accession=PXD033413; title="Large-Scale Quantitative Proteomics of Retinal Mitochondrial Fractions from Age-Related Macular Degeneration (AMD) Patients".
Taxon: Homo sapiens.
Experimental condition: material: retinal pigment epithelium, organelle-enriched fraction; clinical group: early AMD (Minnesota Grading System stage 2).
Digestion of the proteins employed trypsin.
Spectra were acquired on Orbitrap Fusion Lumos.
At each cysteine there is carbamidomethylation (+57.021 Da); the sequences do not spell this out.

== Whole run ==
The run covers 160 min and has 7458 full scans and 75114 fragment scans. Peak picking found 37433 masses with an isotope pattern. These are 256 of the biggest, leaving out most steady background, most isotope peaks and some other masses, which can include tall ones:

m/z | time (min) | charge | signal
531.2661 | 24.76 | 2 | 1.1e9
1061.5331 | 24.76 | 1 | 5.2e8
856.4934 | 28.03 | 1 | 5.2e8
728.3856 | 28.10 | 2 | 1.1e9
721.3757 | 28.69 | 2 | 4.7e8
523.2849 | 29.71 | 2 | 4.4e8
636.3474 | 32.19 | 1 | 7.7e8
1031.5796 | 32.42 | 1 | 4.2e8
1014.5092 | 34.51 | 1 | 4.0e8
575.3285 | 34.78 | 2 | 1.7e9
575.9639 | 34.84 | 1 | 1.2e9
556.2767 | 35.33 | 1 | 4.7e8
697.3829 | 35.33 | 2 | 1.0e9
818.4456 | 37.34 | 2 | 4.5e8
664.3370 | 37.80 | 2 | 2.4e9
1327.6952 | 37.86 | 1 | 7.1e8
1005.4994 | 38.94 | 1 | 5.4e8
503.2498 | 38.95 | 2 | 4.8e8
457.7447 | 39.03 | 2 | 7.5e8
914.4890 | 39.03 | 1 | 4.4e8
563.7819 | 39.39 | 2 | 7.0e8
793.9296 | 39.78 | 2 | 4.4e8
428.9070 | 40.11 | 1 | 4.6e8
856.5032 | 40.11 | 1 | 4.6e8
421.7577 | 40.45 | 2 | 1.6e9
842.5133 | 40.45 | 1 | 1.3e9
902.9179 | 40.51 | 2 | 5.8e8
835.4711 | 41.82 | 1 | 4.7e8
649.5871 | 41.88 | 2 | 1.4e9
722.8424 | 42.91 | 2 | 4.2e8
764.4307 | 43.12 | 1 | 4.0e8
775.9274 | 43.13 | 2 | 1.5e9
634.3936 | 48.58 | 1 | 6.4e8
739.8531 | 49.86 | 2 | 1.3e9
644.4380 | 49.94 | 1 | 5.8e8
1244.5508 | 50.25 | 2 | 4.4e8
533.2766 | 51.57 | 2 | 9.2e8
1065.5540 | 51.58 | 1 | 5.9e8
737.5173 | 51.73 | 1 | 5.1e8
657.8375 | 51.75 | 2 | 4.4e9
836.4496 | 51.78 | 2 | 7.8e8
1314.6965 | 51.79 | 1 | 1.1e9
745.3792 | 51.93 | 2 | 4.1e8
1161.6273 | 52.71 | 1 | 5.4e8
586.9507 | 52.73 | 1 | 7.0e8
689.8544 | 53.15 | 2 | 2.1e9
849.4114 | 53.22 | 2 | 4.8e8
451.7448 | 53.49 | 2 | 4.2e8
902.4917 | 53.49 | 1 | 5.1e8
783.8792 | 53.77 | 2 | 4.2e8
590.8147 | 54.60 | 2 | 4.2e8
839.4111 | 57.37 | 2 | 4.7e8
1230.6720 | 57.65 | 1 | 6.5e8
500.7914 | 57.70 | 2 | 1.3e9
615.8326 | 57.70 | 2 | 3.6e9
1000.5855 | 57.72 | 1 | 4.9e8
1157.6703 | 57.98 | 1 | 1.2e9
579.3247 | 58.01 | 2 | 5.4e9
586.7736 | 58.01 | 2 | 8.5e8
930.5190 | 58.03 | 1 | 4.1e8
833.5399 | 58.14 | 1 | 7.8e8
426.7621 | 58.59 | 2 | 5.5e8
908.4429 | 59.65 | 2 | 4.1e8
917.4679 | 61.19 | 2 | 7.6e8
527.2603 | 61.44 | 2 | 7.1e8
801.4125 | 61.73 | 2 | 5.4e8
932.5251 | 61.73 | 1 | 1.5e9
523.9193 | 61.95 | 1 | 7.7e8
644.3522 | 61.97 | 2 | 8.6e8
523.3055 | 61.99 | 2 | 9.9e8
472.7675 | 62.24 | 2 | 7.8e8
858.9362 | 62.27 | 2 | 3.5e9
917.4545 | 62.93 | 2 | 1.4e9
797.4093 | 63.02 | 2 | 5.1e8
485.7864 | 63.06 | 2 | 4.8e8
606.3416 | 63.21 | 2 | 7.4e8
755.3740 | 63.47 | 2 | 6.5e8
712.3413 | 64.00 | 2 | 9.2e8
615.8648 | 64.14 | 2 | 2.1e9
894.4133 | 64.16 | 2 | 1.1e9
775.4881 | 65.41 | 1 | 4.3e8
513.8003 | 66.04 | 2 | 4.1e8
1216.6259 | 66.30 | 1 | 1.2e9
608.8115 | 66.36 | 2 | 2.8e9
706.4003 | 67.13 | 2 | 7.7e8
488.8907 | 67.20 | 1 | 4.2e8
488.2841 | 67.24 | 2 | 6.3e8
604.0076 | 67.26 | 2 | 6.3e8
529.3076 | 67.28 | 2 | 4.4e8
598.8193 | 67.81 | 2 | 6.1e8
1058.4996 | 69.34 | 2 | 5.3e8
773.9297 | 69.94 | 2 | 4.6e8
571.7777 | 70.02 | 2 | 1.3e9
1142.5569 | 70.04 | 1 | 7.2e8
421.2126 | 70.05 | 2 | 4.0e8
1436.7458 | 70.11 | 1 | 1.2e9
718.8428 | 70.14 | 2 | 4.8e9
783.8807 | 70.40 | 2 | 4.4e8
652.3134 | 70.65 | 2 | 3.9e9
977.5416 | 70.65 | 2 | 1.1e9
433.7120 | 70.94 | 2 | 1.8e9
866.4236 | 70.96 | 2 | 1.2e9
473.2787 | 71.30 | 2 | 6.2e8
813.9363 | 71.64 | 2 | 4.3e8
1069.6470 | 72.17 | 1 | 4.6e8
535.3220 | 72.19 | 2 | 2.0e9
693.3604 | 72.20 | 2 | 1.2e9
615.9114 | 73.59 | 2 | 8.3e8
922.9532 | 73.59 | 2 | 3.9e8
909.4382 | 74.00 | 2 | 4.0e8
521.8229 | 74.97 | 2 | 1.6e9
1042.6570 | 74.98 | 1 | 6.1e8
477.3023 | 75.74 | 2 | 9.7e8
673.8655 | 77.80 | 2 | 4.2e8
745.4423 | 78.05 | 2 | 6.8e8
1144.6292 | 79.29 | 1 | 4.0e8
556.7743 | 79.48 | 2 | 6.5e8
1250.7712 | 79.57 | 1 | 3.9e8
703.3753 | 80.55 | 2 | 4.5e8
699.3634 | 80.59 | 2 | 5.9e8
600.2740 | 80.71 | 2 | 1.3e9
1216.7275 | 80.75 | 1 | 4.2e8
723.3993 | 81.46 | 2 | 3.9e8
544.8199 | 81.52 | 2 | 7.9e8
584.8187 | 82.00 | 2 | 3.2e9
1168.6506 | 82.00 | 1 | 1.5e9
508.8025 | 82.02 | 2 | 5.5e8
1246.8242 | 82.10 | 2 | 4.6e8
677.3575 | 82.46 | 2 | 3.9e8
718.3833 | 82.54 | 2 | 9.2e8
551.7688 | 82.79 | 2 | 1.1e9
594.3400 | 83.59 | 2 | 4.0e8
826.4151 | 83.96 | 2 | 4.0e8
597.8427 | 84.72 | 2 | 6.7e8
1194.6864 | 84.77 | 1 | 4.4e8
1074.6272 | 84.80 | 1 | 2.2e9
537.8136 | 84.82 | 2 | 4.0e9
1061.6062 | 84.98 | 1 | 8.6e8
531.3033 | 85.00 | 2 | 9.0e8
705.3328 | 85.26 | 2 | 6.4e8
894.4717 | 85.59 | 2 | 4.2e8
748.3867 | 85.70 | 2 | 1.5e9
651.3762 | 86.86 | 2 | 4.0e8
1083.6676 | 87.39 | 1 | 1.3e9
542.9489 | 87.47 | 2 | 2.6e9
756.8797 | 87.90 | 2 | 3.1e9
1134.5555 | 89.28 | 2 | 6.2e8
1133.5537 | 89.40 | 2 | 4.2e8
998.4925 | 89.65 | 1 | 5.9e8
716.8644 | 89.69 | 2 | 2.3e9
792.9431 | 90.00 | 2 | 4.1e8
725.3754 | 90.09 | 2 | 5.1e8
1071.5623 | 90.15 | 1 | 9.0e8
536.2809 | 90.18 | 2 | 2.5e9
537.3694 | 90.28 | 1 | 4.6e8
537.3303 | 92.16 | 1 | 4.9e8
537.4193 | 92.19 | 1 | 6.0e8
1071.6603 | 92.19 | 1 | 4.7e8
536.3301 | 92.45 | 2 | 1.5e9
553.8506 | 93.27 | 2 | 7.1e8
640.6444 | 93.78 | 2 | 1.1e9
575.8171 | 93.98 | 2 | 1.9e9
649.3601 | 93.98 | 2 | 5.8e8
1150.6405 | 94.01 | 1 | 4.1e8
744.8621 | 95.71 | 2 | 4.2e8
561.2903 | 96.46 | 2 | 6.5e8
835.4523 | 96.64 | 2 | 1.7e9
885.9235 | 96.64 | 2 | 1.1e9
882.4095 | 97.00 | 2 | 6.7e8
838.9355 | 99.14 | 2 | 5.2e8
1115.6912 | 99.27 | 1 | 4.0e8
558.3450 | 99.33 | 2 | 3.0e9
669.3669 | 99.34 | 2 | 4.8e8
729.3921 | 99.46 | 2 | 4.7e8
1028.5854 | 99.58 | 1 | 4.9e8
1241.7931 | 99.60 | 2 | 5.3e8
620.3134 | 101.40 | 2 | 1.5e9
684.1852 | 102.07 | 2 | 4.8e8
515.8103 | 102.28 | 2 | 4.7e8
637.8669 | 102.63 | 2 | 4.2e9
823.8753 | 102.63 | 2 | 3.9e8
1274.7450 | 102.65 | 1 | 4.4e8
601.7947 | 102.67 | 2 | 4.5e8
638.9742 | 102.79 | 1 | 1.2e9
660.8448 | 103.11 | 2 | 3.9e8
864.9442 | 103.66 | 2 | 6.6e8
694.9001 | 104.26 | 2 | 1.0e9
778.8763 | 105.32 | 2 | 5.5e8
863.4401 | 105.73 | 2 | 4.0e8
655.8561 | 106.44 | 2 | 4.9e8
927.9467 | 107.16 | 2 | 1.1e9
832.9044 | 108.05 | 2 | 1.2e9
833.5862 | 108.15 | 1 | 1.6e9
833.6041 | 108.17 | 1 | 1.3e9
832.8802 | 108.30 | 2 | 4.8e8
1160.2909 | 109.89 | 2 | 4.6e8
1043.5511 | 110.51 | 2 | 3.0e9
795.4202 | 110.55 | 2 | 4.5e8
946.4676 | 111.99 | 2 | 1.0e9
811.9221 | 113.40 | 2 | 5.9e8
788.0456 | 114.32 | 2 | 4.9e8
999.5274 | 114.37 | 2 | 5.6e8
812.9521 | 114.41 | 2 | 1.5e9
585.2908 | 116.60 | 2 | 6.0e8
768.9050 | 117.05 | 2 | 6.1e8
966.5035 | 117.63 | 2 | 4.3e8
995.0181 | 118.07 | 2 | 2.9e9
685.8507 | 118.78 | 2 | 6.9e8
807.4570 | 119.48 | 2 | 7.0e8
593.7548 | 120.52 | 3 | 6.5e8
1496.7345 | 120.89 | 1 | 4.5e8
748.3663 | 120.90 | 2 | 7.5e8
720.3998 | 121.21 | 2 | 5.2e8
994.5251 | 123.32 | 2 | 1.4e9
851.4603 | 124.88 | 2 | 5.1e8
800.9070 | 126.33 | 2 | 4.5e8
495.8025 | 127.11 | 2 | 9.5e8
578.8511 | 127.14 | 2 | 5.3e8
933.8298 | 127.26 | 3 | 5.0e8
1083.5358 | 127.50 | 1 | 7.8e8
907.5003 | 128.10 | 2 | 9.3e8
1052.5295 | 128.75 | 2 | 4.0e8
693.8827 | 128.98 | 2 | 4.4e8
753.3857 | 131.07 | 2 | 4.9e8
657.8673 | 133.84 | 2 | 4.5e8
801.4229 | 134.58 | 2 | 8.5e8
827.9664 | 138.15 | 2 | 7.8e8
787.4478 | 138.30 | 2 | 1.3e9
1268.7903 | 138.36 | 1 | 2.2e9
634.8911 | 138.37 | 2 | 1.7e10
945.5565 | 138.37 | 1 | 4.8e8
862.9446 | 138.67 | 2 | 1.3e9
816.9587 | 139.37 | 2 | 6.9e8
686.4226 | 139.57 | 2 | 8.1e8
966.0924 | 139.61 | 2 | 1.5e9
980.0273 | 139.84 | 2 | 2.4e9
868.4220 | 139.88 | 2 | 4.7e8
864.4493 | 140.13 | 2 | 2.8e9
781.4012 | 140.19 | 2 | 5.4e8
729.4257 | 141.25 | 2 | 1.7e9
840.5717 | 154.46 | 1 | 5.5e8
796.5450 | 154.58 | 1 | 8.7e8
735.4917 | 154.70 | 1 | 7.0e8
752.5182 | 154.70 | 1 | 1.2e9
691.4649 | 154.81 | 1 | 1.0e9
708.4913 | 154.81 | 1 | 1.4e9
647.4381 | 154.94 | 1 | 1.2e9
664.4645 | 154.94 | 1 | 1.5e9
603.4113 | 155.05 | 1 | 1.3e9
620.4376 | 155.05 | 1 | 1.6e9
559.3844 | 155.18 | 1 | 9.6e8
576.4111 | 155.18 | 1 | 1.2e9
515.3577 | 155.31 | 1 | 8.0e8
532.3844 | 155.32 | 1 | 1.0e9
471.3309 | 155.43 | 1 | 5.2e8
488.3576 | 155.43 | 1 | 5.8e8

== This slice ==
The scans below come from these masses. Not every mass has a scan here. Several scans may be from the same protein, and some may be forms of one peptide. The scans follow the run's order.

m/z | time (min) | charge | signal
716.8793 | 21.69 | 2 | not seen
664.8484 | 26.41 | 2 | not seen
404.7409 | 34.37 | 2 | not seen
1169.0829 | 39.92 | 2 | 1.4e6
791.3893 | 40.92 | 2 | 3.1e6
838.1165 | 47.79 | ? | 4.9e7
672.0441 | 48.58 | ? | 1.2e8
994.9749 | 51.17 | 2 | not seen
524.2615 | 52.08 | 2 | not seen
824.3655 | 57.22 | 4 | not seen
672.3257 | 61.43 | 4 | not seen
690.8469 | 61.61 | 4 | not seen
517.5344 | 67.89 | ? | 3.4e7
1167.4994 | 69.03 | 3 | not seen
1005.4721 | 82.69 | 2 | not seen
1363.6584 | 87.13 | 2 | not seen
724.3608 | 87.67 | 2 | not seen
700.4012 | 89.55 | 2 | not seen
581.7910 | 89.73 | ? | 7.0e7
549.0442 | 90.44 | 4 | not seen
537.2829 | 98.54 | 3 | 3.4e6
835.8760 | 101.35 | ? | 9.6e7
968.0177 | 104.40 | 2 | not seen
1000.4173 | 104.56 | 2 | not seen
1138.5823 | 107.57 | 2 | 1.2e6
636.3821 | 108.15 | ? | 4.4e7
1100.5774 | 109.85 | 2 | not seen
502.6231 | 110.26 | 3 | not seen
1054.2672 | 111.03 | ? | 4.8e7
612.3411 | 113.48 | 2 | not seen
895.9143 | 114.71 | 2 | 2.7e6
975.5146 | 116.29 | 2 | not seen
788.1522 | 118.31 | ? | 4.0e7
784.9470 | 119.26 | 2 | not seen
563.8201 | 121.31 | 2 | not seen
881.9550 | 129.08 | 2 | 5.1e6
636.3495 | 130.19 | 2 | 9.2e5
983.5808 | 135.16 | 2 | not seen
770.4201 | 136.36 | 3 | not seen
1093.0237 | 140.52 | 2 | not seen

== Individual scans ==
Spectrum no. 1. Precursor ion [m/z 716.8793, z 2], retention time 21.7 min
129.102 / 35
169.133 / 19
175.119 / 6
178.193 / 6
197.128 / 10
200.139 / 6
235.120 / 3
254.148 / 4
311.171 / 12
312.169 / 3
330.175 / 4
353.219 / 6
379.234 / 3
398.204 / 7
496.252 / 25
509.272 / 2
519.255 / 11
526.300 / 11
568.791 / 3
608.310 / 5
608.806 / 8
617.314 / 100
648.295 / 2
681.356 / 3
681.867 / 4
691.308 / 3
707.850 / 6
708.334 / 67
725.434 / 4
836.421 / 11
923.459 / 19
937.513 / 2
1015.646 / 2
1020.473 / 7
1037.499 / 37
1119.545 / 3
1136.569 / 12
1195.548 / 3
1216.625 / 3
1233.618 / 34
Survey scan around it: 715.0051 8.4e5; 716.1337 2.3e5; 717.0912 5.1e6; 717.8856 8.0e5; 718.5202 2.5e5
Potential peptides:
1. AKPVNSKPDSAYR (confidence 99%)
Ion assignments:
169.133,int. PV-CO
175.119,y1
197.128,int. PV
200.139,b2
311.171,int. PVN
312.169,int. NSK-H2O
330.175,int. NSK
379.234,b4-NH3
398.204,int. PVNS
496.252,y4
519.255,y9 2+
526.300,int. PVNSK
568.791,y10 2+
608.310,y11-H2O 2+
608.806,y11-NH3 2+
617.314,y11 2+
681.356,y12 2+
691.308,y6-NH3
708.334,y6
725.434,b7
836.421,y7
923.459,y8
937.513,b9
1020.473,y9-NH3
1037.499,y9
1119.545,y10-NH3
1136.569,y10
1233.618,y11

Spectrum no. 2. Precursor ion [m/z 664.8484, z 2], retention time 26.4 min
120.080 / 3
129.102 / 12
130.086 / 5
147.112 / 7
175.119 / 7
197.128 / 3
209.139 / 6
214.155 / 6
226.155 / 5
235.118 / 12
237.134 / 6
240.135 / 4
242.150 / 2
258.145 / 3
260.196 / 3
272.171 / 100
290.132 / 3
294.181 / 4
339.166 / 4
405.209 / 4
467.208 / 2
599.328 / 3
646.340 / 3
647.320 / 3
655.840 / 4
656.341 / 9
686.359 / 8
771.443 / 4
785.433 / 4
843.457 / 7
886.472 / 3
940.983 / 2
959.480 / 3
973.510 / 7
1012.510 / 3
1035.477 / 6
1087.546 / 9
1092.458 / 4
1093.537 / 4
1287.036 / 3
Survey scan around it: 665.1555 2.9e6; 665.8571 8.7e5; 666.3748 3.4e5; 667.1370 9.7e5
Potential peptides:
1. QLNSTVSSLHSR (confidence 99%)
Ion assignments:
175.119,y1
214.155,a2
242.150,b2
339.166,b3-NH3
599.328,y5
655.840,prec-H2O 2+
656.341,prec-NH3 2+
686.359,y6
785.433,y7
886.472,y8
973.510,y9
1087.546,y10

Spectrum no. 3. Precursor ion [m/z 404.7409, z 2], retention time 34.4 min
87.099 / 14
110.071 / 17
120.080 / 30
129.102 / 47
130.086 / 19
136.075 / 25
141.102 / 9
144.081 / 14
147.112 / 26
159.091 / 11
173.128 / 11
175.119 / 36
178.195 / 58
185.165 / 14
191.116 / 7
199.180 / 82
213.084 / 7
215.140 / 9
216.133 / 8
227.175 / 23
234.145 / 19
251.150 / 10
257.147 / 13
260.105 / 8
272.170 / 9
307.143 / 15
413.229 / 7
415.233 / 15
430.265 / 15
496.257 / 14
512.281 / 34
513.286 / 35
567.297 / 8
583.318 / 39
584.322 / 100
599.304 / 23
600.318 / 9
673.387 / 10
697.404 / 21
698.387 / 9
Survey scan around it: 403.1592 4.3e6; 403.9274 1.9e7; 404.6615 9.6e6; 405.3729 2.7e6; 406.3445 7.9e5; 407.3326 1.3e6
Potential peptides: unassigned

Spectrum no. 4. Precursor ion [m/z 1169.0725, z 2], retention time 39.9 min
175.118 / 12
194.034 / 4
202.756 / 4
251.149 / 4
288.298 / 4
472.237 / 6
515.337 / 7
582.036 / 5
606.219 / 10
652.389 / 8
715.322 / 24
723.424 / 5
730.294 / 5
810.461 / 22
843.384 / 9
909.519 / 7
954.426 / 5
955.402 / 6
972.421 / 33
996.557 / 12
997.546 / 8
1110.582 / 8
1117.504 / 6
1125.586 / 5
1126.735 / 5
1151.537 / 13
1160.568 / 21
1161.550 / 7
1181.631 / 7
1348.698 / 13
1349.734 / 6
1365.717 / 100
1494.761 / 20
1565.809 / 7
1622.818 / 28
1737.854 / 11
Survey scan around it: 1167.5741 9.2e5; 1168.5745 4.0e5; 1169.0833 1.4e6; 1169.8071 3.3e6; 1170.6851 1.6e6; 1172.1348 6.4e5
Potential peptides:
1. LKDDQDGAEPSANSVSAHNLLR (confidence 99%)
Ion assignments:
175.118,y1
472.237,b4
515.337,y4
652.389,y5
715.322,b6
723.424,y6
810.461,y7
843.384,b8
909.519,y8
954.426,b9-H2O
955.402,b9-NH3
972.421,b9
996.557,y9
1110.582,y10
1160.568,prec-NH3 2+
1181.631,y11
1348.698,y13-NH3
1365.717,y13
1494.761,y14
1565.809,y15
1622.818,y16
1737.854,y17

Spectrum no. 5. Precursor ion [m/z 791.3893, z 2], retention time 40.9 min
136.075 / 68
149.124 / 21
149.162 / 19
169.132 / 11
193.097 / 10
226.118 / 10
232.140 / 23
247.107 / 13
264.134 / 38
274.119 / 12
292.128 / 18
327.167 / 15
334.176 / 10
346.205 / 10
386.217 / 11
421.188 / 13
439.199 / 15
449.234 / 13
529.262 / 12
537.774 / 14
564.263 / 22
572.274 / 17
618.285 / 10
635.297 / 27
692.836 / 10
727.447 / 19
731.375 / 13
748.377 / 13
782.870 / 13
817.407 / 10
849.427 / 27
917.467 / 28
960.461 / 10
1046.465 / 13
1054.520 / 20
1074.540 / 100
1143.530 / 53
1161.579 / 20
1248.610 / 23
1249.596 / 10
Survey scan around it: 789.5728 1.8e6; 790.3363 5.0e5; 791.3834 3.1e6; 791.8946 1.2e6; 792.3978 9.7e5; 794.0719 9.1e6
Potential peptides:
1. IGYSSPQTLADQSSK (confidence 99%)
Ion assignments:
136.075,imm. Y
226.118,int. PQ
327.167,int. PQT
334.176,b3
449.234,y4
529.262,y10-NH3 2+
537.774,y10 2+
564.263,y5
635.297,y6
748.377,y7
782.870,prec-NH3 2+
849.427,y8
960.461,y9-NH3
1074.540,y10
1161.579,y11
1248.610,y12

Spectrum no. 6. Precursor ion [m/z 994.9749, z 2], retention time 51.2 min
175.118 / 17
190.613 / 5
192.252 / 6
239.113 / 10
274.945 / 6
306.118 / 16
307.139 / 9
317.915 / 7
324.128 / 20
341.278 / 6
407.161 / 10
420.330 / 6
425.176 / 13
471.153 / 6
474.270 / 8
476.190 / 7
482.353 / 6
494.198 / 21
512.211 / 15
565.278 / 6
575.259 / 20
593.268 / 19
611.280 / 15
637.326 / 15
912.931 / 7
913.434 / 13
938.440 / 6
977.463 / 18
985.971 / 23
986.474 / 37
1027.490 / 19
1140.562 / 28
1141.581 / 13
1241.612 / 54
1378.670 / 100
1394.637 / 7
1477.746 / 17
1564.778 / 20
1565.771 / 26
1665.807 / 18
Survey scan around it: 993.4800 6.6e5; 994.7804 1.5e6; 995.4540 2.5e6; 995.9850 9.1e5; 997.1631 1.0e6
Potential peptides:
1. EGHTSVHTLNFEYAVER (confidence 99%)
Ion assignments:
175.118,y1
239.113,int. HT
306.118,b3-H2O
324.128,b3
407.161,b4-H2O
425.176,b4
474.270,y4
494.198,b5-H2O
512.211,b5
593.268,b6-H2O
611.280,b6
637.326,y5
913.434,y7
985.971,prec-H2O 2+
986.474,prec-NH3 2+
1027.490,y8
1140.562,y9
1241.612,y10
1378.670,y11
1477.746,y12
1564.778,y13
1565.771,y13 13C
1665.807,y14

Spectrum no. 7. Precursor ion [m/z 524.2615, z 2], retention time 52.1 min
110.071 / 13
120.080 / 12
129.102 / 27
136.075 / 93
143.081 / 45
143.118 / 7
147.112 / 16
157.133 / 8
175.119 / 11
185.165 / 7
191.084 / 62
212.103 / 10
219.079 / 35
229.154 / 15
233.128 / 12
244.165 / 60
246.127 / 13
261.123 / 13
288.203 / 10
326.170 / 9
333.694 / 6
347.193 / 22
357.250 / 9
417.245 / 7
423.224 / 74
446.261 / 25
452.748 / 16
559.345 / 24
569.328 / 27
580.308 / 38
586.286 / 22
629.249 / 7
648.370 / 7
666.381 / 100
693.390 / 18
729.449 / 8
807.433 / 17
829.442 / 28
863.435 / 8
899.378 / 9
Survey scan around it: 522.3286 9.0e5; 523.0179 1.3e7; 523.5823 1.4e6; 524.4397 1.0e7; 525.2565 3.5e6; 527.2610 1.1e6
Potential peptides:
1. SMYPPLDPK (confidence 99%)
Ion assignments:
129.102,y1-H2O
136.075,imm. Y
147.112,y1
191.084,a2
219.079,b2
244.165,y2
326.170,int. PLD
333.694,y6 2+
423.224,int. PPLD
569.328,y5
648.370,y6-H2O
666.381,y6
829.442,y7
Looks chimeric with: YPHCAVNGLLVAEK [z=3] - b2 261.123, y3 347.193, y4 446.261, y5 559.345, b5 629.249, y7 729.449, b8 899.378

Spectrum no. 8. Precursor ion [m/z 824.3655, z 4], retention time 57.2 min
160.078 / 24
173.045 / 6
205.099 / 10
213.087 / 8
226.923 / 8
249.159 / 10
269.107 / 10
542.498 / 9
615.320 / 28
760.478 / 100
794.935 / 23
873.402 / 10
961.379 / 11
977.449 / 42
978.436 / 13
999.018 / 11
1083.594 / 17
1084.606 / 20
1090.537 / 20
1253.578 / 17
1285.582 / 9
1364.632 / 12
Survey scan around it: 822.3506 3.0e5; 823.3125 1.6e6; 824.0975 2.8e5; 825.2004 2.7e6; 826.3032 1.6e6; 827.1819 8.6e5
Potential peptides:
1. MTTACSPHNPQCTADLGAQYITCTPHYAK (confidence 60%)
2. none of these (confidence 40%)
Ion assignments:
205.099,a2
615.320,y5
977.449,y8
1090.537,y9
1253.578,y10
1364.632,y11-NH3

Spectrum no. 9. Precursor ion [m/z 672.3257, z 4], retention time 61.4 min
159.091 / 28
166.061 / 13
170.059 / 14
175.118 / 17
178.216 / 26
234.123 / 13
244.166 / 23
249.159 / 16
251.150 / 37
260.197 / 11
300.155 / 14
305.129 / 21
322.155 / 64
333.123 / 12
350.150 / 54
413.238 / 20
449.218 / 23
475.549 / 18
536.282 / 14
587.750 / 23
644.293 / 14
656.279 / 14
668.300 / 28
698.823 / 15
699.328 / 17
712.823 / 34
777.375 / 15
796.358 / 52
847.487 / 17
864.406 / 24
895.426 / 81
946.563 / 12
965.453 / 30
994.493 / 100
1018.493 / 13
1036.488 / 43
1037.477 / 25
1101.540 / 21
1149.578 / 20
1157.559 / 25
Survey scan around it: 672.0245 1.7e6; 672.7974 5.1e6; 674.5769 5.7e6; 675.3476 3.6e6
Potential peptides:
1. IHGLDWHPDSEHILATSSQDNSVK (confidence 90%)
Ion assignments:
159.091,imm. W
251.150,b2
475.549,b12 3+
536.282,b5
644.293,b11 2+
712.823,b12 2+
777.375,y7
864.406,y8
965.453,y9
1036.488,y10
1149.578,y11

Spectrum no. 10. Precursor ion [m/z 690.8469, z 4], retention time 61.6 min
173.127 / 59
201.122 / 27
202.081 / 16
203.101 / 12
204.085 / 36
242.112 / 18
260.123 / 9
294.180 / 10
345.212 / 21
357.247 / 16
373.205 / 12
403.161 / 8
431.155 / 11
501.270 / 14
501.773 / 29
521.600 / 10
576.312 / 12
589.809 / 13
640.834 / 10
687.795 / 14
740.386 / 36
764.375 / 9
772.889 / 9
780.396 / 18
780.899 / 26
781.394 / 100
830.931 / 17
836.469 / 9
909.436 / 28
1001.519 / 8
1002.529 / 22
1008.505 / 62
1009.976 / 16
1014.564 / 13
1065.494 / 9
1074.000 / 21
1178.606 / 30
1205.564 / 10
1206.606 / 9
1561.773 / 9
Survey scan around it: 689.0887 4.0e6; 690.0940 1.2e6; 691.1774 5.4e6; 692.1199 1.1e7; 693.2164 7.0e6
Potential peptides:
1. SLLSNVEGDNAVPMQHNN[Deamidated]RPTQPLK (confidence 25%)
2. SLLSNVEGDNAVPMQHN[Deamidated]NRPTQPLK (confidence 20%)
3. SLLSNVEGDNAVPMQ[Deamidated]HNNRPTQPLK (confidence 5%)
4. none of these (confidence 50%)
Ion assignments, taking the likeliest candidate:
173.127,a2
201.122,b2
357.247,y3
772.889,y13-NH3 2+
781.394,y13 2+
830.931,y14 2+
1065.494,y19-NH3 2+
1074.000,y19 2+
1561.773,y13

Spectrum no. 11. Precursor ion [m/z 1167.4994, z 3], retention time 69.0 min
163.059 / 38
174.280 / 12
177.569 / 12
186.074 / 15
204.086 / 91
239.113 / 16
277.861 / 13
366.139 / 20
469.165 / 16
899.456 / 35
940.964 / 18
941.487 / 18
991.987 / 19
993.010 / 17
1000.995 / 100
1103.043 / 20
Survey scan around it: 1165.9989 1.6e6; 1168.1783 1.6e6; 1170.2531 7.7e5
Potential peptides: unknown

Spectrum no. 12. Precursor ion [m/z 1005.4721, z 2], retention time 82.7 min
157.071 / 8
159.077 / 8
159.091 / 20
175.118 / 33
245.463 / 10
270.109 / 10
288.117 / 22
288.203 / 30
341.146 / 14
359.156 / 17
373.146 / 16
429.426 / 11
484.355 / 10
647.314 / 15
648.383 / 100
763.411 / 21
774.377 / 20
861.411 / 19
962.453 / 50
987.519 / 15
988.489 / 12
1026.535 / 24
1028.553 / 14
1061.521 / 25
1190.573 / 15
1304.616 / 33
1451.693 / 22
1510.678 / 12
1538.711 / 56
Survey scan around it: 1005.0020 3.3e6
Potential peptides:
1. ASEALSFNEVTSGAQDDLR (confidence 99%)
Ion assignments:
159.077,b2
175.118,y1
270.109,b3-H2O
288.117,b3
288.203,y2
341.146,b4-H2O
359.156,b4
774.377,y7
861.411,y8
962.453,y9
1061.521,y10
1190.573,y11
1304.616,y12
1451.693,y13
1538.711,y14

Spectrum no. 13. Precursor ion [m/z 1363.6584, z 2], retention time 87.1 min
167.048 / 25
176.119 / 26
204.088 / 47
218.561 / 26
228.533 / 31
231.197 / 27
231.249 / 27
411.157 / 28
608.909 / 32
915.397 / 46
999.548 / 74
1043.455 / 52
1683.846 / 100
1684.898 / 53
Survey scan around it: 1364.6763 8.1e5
Potential peptides:
1. VWAHYEEQPVEEVMPVLEEKER (confidence 60%)
2. none of these (confidence 40%)
Ion assignments:
915.397,b7
999.548,y8
1043.455,b8
1683.846,y14

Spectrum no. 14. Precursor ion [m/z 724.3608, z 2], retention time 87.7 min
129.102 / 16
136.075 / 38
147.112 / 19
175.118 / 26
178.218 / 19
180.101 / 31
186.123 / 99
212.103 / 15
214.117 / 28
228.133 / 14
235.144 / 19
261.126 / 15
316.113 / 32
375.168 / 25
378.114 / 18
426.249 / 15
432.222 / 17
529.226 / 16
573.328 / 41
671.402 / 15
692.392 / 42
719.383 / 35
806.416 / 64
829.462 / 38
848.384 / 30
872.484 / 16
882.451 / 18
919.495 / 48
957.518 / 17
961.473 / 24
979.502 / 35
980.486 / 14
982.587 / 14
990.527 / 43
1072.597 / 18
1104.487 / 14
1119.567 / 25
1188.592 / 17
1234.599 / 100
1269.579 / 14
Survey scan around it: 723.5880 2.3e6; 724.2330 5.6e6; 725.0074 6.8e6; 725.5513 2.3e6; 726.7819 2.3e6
Potential peptides:
1. NVDEAINFINE[Methyl]R (confidence 85%)
2. none of these (confidence 15%)
Ion assignments:
175.118,y1
186.123,a2
214.117,b2
228.133,int. IN
316.113,int. DEA
432.222,y3
529.226,b5
806.416,y6
919.495,y7
990.527,y8
1119.567,y9
1234.599,y10

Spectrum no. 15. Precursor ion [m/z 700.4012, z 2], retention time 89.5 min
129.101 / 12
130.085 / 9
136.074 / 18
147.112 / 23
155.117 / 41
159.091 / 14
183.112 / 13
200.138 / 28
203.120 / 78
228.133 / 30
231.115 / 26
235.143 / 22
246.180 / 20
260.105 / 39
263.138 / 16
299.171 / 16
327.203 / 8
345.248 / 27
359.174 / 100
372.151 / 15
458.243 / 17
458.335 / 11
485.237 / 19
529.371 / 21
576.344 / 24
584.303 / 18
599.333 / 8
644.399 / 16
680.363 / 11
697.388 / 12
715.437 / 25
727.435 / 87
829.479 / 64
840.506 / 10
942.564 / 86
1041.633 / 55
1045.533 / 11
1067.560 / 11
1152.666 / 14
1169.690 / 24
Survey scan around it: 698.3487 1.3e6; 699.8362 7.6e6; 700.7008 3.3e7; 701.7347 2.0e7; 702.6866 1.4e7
Potential peptides:
1. VMQVLNADAIVVK (confidence 99%)
Ion assignments:
129.101,y1-H2O
130.085,y1-NH3
147.112,y1
200.138,int. QV-CO
203.120,a2
228.133,int. QV
231.115,b2
246.180,y2
260.105,int. MQ
299.171,int. LNA
327.203,int. VLN
345.248,y3
359.174,b3
372.151,int. NADA
458.243,b4
458.335,y4
529.371,y5
576.344,y11-H2O 2+
644.399,y6
715.437,y7
829.479,y8
942.564,y9
1041.633,y10
1152.666,y11-NH3
1169.690,y11

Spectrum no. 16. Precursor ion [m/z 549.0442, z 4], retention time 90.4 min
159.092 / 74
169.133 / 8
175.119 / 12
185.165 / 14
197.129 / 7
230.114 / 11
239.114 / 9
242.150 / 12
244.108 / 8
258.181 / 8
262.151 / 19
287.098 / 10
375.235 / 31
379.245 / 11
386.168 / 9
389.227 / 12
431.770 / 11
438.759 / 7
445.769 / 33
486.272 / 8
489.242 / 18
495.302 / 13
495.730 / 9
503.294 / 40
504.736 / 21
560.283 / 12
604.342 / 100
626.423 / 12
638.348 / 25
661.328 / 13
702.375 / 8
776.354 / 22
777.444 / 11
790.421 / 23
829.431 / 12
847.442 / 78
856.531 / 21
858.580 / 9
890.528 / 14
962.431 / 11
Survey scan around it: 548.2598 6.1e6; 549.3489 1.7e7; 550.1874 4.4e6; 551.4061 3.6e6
Potential peptides:
1. HKIPVMALVGNDAGWTQISR (confidence 99%)
Ion assignments:
159.092,imm. W
169.133,int. PV-CO
175.119,y1
197.129,int. PV
230.114,int. TQ
242.150,int. QI
244.108,int. GW
262.151,y2
287.098,int. GND
375.235,y3
379.245,b3
386.168,int. VGND
389.227,b7 2+
445.769,b8 2+
486.272,y4-NH3
495.302,b9 2+
503.294,y4
604.342,y5
638.348,b12 2+
702.375,b14 2+
777.444,b7
790.421,y6
829.431,y7-H2O
847.442,y7
890.528,b8

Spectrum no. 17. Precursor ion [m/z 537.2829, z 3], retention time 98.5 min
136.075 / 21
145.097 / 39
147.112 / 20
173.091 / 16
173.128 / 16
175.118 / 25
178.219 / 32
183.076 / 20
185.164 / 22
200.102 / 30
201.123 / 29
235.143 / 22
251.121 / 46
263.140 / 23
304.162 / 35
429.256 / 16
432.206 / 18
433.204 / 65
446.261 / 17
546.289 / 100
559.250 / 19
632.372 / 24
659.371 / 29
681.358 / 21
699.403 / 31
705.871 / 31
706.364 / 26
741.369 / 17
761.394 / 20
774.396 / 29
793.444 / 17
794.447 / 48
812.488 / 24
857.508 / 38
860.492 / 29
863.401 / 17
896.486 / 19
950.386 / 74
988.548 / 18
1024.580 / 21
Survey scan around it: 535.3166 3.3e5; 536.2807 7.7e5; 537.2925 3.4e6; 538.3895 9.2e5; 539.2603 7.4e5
Potential peptides:
1. AQAWEKEFINFVK (confidence 90%)
Ion assignments:
147.112,y1
183.076,b2-NH3
200.102,b2
705.871,y11 2+
761.394,y12-NH3 2+
896.486,y7
1024.580,y8

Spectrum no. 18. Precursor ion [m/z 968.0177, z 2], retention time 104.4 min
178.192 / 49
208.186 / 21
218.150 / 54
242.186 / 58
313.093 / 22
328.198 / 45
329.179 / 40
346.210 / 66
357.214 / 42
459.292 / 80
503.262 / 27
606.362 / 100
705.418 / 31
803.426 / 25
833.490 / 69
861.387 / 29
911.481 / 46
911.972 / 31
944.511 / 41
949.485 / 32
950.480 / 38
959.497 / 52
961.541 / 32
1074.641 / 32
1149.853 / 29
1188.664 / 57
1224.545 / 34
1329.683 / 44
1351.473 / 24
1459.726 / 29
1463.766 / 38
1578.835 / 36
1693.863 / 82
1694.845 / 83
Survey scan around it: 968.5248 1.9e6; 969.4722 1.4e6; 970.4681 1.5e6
Potential peptides:
1. IKN[Deamidated]DFQNLQQVFLQAK (confidence 98%)
Ion assignments:
218.150,y2
242.186,b2
328.198,y3-H2O
329.179,y3-NH3
346.210,y3
357.214,b3
459.292,y4
503.262,int. FQNL
606.362,y5
705.418,y6
833.490,y7
911.481,y15 2+
944.511,y8-NH3
959.497,prec-NH3 2+
961.541,y8
1074.641,y9
1188.664,y10
1329.683,b11
1459.726,b12-NH3
1578.835,y13
1693.863,y14

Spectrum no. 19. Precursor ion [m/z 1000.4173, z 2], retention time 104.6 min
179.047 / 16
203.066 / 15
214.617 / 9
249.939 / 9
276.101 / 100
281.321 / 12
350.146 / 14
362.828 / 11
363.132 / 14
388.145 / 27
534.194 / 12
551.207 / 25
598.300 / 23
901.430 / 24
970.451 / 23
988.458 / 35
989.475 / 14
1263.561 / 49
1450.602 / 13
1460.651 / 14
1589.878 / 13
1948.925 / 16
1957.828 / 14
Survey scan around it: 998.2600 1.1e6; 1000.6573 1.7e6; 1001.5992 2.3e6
Potential peptides:
1. DSGQYWPSIYHTMASPC (confidence 90%)
Ion assignments:
179.047,y1
203.066,b2
276.101,y2
350.146,int. YW
363.132,y3
388.145,b4
551.207,b5
598.300,int. PSIYH

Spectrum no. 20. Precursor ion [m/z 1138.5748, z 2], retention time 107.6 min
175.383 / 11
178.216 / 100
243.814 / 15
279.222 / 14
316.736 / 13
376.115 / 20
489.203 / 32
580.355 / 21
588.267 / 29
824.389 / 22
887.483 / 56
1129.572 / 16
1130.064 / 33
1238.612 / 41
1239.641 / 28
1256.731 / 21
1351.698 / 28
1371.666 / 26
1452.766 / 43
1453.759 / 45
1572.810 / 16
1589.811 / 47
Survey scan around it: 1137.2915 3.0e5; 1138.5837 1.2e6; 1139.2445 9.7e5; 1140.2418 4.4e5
Potential peptides:
1. EMDIVVHTLSTYPELNSSIK (confidence 90%)
Ion assignments:
376.115,b3
489.203,b4
588.267,b5
824.389,b7
887.483,y8
1129.572,prec-H2O 2+
1130.064,prec-NH3 2+
1238.612,y11
1351.698,y12
1371.666,b12-H2O
1452.766,y13
1453.759,y13 13C
1572.810,y14-NH3
1589.811,y14

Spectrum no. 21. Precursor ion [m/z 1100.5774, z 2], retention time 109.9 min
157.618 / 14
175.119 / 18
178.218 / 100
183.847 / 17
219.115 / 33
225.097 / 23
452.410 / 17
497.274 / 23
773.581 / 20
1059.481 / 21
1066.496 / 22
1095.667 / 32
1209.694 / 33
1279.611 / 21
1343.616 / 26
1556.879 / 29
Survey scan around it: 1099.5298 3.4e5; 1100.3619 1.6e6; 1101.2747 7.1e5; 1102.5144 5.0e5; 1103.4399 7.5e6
Potential peptides:
1. SHQQYTFVNPSVLSLNPIR (confidence 90%)
Ion assignments:
175.119,y1
225.097,b2
1095.667,y10
1209.694,y11
1556.879,y14

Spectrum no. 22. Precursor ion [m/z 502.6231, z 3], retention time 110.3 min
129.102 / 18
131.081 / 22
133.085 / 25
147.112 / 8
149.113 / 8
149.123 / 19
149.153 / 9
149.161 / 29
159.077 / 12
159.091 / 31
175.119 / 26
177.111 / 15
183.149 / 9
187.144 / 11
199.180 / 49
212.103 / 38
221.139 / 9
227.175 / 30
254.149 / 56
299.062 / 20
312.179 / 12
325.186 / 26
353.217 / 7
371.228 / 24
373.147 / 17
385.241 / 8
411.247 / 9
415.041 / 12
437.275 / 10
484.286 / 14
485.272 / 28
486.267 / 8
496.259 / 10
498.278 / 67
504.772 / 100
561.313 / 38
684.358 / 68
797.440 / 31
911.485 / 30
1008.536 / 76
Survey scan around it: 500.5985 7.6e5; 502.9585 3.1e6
Potential peptides:
1. GTLILPNLWSVHR (confidence 99%)
Ion assignments:
131.081,a2
159.077,b2
159.091,imm. W
175.119,y1
199.180,int. LI-CO
212.103,int. PN
227.175,int. LI
254.149,b3-H2O
312.179,y2
325.186,int. LPN
385.241,b4
411.247,y3
486.267,int. LWSV
496.259,y8-NH3 2+
498.278,y4
504.772,y8 2+
561.313,y9 2+
684.358,y5
797.440,y6
911.485,y7
1008.536,y8

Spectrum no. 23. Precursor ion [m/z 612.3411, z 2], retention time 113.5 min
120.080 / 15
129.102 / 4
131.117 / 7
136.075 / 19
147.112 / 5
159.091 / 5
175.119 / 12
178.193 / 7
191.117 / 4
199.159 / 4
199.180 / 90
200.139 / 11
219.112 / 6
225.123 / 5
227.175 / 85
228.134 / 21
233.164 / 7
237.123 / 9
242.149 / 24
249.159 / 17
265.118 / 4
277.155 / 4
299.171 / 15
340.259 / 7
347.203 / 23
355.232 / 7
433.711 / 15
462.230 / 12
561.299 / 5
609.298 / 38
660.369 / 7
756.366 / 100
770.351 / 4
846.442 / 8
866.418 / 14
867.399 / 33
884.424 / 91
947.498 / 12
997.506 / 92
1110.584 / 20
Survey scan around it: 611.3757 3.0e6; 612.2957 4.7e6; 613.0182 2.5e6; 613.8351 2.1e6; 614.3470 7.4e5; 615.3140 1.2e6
Potential peptides:
1. ILIQFFDTAR (confidence 99%)
Ion assignments:
120.080,imm. F
175.119,y1
199.180,a2
227.175,b2
242.149,int. IQ
340.259,b3
347.203,y3
355.232,int. LIQ
433.711,y7-H2O 2+
462.230,y4
609.298,y5
756.366,y6
866.418,y7-H2O
867.399,y7-NH3
884.424,y7
997.506,y8
1110.584,y9

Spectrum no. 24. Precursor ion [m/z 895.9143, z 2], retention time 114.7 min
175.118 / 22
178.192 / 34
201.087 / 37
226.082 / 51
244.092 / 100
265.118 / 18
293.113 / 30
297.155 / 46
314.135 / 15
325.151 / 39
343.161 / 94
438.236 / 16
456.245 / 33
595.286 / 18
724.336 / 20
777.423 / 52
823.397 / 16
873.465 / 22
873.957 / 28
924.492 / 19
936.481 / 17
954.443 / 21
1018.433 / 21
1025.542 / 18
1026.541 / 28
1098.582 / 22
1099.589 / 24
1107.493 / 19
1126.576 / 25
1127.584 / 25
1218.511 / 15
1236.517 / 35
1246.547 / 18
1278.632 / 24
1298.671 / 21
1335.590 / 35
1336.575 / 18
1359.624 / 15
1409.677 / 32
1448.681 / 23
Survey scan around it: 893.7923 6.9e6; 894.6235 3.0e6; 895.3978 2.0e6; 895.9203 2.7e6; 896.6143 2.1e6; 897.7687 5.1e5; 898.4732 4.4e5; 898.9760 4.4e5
Potential peptides:
1. ENVLVETLNHEMYEA (confidence 99%)
Ion assignments:
201.087,y2-H2O
226.082,b2-H2O
244.092,b2
265.118,int. YE-CO
293.113,int. YE
325.151,b3-H2O
343.161,b3
438.236,b4-H2O
456.245,b4
1218.511,y10-H2O
1236.517,y10
1278.632,b11
1335.590,y11
1409.677,b12
1448.681,y12

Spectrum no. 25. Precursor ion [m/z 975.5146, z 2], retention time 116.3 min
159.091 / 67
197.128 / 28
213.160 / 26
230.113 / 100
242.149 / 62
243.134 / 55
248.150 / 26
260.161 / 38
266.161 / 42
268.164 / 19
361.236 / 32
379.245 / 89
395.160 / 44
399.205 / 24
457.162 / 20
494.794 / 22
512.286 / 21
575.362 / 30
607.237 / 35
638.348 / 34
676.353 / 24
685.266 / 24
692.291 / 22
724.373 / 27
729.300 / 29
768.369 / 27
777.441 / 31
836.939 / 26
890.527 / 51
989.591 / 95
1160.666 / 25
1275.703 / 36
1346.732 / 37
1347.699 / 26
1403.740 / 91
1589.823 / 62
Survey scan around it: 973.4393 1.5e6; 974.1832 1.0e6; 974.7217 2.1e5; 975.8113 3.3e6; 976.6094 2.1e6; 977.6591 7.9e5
Relative to scan 16, the neutral mass is about 243.13 Da lighter. The peaks in common include that scan's b3, b7, b8 and b12 2+. Moved by the same mass: that scan's y4 to 260.161 (y2 here).
Potential peptides:
1. HKIPVMALVGNDAGWTQI (confidence 99%)
Ion assignments:
159.091,imm. W
197.128,int. PV
213.160,int. LV
230.113,int. TQ
242.149,y2-H2O
243.134,y2-NH3
248.150,b2-H2O
260.161,y2
266.161,b2
361.236,b3-H2O
379.245,b3
399.205,int. PVMA
512.286,int. PVMAL
575.362,b5
638.348,b12 2+
777.441,b7
836.939,b16-H2O 2+
890.527,b8
989.591,b9
1160.666,b11
1275.703,b12
1346.732,b13
1403.740,b14
1589.823,b15

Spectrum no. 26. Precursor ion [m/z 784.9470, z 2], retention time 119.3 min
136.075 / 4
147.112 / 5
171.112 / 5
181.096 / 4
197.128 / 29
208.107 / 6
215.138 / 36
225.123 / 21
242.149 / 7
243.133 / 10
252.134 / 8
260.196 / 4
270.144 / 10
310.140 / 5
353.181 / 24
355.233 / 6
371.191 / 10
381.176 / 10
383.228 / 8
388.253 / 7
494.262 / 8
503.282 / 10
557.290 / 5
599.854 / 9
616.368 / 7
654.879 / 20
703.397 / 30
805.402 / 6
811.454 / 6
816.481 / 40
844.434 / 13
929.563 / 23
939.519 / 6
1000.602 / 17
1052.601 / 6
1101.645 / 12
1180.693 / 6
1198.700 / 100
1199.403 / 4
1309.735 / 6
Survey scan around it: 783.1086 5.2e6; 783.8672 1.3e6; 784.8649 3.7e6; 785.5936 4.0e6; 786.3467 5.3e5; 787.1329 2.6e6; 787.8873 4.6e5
Potential peptides:
1. EIQPTAILSLDQIK (confidence 99%)
Ion assignments:
147.112,y1
215.138,a2
225.123,b2-H2O
242.149,int. IQ
243.133,b2
252.134,int. PTA-H2O
260.196,y2
270.144,int. PTA
353.181,b3-H2O
371.191,b3
383.228,int. PTAI
388.253,y3
503.282,y4
599.854,y11 2+
616.368,y5
654.879,y12-H2O 2+
703.397,y6
816.481,y7
929.563,y8
1000.602,y9
1101.645,y10
1180.693,y11-H2O
1198.700,y11
1309.735,y12-NH3

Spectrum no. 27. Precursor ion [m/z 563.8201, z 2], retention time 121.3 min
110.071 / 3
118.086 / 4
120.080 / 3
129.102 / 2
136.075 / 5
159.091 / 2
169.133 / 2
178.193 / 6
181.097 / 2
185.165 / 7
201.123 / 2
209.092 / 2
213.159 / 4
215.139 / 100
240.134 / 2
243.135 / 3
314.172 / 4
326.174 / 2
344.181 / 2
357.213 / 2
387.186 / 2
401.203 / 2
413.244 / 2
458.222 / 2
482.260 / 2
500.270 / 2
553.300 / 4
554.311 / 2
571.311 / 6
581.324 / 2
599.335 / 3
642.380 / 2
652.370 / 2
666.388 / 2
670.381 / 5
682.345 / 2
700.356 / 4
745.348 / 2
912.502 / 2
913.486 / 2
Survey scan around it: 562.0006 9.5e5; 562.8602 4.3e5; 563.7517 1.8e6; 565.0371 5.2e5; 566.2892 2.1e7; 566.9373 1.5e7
Potential peptides:
1. VLGSLEALEPV (confidence 99%)
Ion assignments:
118.086,y1
185.165,a2
201.123,int. SL
213.159,b2
215.139,y2
243.135,int. LE
314.172,int. LEA
326.174,y3-H2O
344.181,y3
357.213,b4
387.186,int. GSLE
401.203,int. SLEA
581.324,b6-H2O
599.335,b6
642.380,a7
652.370,b7-H2O
670.381,b7
912.502,b9

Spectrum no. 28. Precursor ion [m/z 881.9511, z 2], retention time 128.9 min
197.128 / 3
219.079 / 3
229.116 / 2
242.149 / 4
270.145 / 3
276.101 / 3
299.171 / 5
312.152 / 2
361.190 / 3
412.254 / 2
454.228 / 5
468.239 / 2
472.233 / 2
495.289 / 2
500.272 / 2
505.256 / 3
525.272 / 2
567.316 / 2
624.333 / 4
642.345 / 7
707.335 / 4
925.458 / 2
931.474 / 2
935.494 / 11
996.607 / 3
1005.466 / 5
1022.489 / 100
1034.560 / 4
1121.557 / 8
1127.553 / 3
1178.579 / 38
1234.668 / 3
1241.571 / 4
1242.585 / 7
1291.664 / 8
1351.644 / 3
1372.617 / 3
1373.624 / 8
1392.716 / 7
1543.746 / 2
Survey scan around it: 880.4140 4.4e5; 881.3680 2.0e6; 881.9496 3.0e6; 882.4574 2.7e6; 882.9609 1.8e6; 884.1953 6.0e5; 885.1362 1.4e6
Potential peptides:
1. AAVETLGVPCFLGGMAR[Methyl] (confidence 35%)
2. none of these (confidence 65%)
Ion assignments:
197.128,int. VP
229.116,int. VE
242.149,b3
454.228,b5-H2O
505.256,y5
567.316,b6-H2O
624.333,b7-H2O
642.345,b7
1005.466,y9-NH3
1022.489,y9
1121.557,y10
1127.553,b11-H2O
1178.579,y11
1291.664,y12
1392.716,y13

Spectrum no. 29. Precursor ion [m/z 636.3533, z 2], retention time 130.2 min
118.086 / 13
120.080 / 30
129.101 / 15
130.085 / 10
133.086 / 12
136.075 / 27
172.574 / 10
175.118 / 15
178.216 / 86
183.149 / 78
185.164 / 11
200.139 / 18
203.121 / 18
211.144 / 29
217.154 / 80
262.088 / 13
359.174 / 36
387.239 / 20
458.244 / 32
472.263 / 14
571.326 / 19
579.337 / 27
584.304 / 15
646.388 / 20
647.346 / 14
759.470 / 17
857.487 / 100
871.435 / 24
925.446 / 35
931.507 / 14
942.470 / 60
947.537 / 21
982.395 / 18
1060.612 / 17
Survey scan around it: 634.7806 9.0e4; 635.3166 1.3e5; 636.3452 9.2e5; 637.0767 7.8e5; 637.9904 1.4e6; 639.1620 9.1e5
Compared with scan 15, this peptide measures about 128.10 Da lighter. Shared peaks include scan 15's b3 and b4. Moved by the same mass: that scan's y2 to 118.086 (y1 here), y3 to 217.154 (y2 here).
Potential peptides:
1. VMQVLNADAIVV (confidence 99%)
Ion assignments:
118.086,y1
203.121,a2
217.154,y2
359.174,b3
458.244,b4
571.326,b5
871.435,b8
925.446,b9-NH3
942.470,b9

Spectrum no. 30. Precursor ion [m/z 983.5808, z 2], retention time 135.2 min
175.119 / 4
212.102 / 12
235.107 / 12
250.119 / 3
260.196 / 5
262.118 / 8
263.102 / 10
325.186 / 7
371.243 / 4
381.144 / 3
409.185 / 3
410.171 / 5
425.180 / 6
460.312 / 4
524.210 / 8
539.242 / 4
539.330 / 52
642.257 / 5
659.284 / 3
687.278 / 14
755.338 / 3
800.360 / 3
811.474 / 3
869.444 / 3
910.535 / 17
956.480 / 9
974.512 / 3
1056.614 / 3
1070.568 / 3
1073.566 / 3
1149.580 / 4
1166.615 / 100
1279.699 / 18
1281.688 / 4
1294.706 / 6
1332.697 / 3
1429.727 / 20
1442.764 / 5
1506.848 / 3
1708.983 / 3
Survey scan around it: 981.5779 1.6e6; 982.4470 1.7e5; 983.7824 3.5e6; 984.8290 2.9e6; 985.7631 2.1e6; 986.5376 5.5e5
Potential peptides:
1. RIEIAEVVPTEGLVSILK (confidence 90%)
Ion assignments:
260.196,y2
371.243,a3
460.312,y4
811.474,b7
910.535,b8
1056.614,y10
1294.706,b12
1506.848,b14

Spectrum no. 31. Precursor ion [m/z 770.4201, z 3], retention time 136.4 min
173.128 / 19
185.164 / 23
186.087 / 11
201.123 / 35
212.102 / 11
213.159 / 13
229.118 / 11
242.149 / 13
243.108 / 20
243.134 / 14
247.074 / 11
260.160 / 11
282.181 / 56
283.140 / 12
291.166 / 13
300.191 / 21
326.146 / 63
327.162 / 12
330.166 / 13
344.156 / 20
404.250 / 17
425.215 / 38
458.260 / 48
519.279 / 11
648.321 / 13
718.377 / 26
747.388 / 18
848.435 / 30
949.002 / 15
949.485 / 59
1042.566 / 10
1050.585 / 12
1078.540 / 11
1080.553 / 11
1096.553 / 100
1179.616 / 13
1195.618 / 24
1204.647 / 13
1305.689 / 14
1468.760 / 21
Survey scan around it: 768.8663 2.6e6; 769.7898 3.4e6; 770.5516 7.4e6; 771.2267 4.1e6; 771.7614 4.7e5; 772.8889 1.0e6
Potential peptides:
1. ISVIVETVYTHVLHPYPTQI (confidence 90%)
Ion assignments:
173.128,a2
201.123,b2
242.149,y2-H2O
243.134,y2-NH3
260.160,y2
282.181,b3-H2O
300.191,b3
330.166,int. VET
458.260,y4
718.377,y6
949.002,y16 2+
1204.647,y10
1305.689,y11
1468.760,y12

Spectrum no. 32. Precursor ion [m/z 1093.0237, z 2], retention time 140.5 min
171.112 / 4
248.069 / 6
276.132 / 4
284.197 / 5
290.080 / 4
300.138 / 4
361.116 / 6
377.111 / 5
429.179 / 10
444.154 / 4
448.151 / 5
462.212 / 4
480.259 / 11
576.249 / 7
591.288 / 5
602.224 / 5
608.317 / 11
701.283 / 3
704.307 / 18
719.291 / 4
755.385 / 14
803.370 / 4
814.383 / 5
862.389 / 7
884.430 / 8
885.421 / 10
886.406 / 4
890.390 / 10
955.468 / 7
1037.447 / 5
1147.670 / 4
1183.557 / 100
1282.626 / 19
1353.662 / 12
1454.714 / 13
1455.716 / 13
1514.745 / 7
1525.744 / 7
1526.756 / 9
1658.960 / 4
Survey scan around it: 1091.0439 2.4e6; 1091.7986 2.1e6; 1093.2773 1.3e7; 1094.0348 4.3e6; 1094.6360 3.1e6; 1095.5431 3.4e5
Potential peptides: none found

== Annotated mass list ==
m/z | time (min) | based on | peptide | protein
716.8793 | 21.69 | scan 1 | AKPVNSKPDSAYR | ACSL3
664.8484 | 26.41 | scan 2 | QLNSTVSSLHSR | RUFY2
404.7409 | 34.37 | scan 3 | not assigned | -
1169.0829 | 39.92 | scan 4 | LKDDQDGAEPSANSVSAHNLLR | SPATA20
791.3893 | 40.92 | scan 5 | IGYSSPQTLADQSSK | ACSL3
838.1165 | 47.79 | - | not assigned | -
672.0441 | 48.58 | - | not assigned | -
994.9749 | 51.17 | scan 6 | EGHTSVHTLNFEYAVER | SPG7
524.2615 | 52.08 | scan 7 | SMYPPLDPK | TMEM98
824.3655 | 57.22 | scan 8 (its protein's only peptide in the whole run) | MTTACSPHNPQCTADLGAQYITCTPHYAK (uncertain) | RNLS, if the peptide is right (rests on one peptide)
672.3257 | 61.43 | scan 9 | IHGLDWHPDSEHILATSSQDNSVK | WDR59
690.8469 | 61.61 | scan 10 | SLLSNVEGDNAVPMQHNN[Deamidated]RPTQPLK (only a guess) | CA1, if the peptide is right
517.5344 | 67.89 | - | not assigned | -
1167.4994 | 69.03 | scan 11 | not assigned | -
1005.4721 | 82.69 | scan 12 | ASEALSFNEVTSGAQDDLR | SPG7
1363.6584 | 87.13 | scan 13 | VWAHYEEQPVEEVMPVLEEKER (uncertain) | SND1, if the peptide is right
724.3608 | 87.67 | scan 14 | NVDEAINFINE[Methyl]R | ALDH3A2
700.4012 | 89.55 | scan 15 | VMQVLNADAIVVK | SND1
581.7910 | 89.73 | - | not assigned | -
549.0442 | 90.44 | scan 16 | HKIPVMALVGNDAGWTQISR | ILVBL
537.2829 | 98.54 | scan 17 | AQAWEKEFINFVK | NPC1
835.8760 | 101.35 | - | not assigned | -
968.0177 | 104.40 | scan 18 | IKN[Deamidated]DFQNLQQVFLQAK | COLEC12
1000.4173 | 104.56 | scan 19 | DSGQYWPSIYHTMASPC | WDFY1
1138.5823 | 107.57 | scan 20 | EMDIVVHTLSTYPELNSSIK | VPS26B
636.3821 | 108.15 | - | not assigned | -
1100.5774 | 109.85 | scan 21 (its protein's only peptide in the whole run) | SHQQYTFVNPSVLSLNPIR | PLXNA2 (rests on one peptide)
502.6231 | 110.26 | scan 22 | GTLILPNLWSVHR | CYP2U1
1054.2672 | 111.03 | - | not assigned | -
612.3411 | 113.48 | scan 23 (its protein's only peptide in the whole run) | ILIQFFDTAR | SLC35B1 (rests on one peptide)
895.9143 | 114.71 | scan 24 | ENVLVETLNHEMYEA | MAOB
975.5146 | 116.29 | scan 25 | HKIPVMALVGNDAGWTQI | ILVBL
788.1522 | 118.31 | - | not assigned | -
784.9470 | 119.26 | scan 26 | EIQPTAILSLDQIK | SPRY1
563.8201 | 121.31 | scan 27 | VLGSLEALEPV | MAOB
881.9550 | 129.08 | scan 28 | AAVETLGVPCFLGGMAR[Methyl] (only a guess) | ILVBL, if the peptide is right
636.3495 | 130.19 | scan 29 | VMQVLNADAIVV | SND1
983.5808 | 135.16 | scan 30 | RIEIAEVVPTEGLVSILK | CNST
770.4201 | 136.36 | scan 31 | ISVIVETVYTHVLHPYPTQI | RPN1
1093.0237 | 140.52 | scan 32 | not assigned | -

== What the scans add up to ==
- Scans 1 and 5: 2 peptides of Fatty acid CoA ligase Acsl3 (ACSL3, O95573). These scans cover residues 57-69 and 349-363 of its 720 residues.
- Scans 6 and 12: 2 peptides of Mitochondrial inner membrane m-AAA protease component paraplegin (SPG7, Q9UQ90). These scans cover residues 535-551 and 634-652 of its 795 residues.
- Scans 15 and 29: 2 peptides of Staphylococcal nuclease domain-containing protein 1 (SND1, Q7KZF4). These scans cover residues 347-359 of its 910 residues. Scan 13 may belong here too.
- Scans 16 and 25: 2 peptides of 2-hydroxyacyl-CoA lyase 2 (ILVBL, A1L0T0). These scans cover residues 537-556 of its 632 residues. Scan 28 may belong here too.
- Scans 24 and 27: 2 peptides of Amine oxidase [flavin-containing] B (MAOB, P27338). These scans cover residues 243-257 and 371-381 of its 520 residues.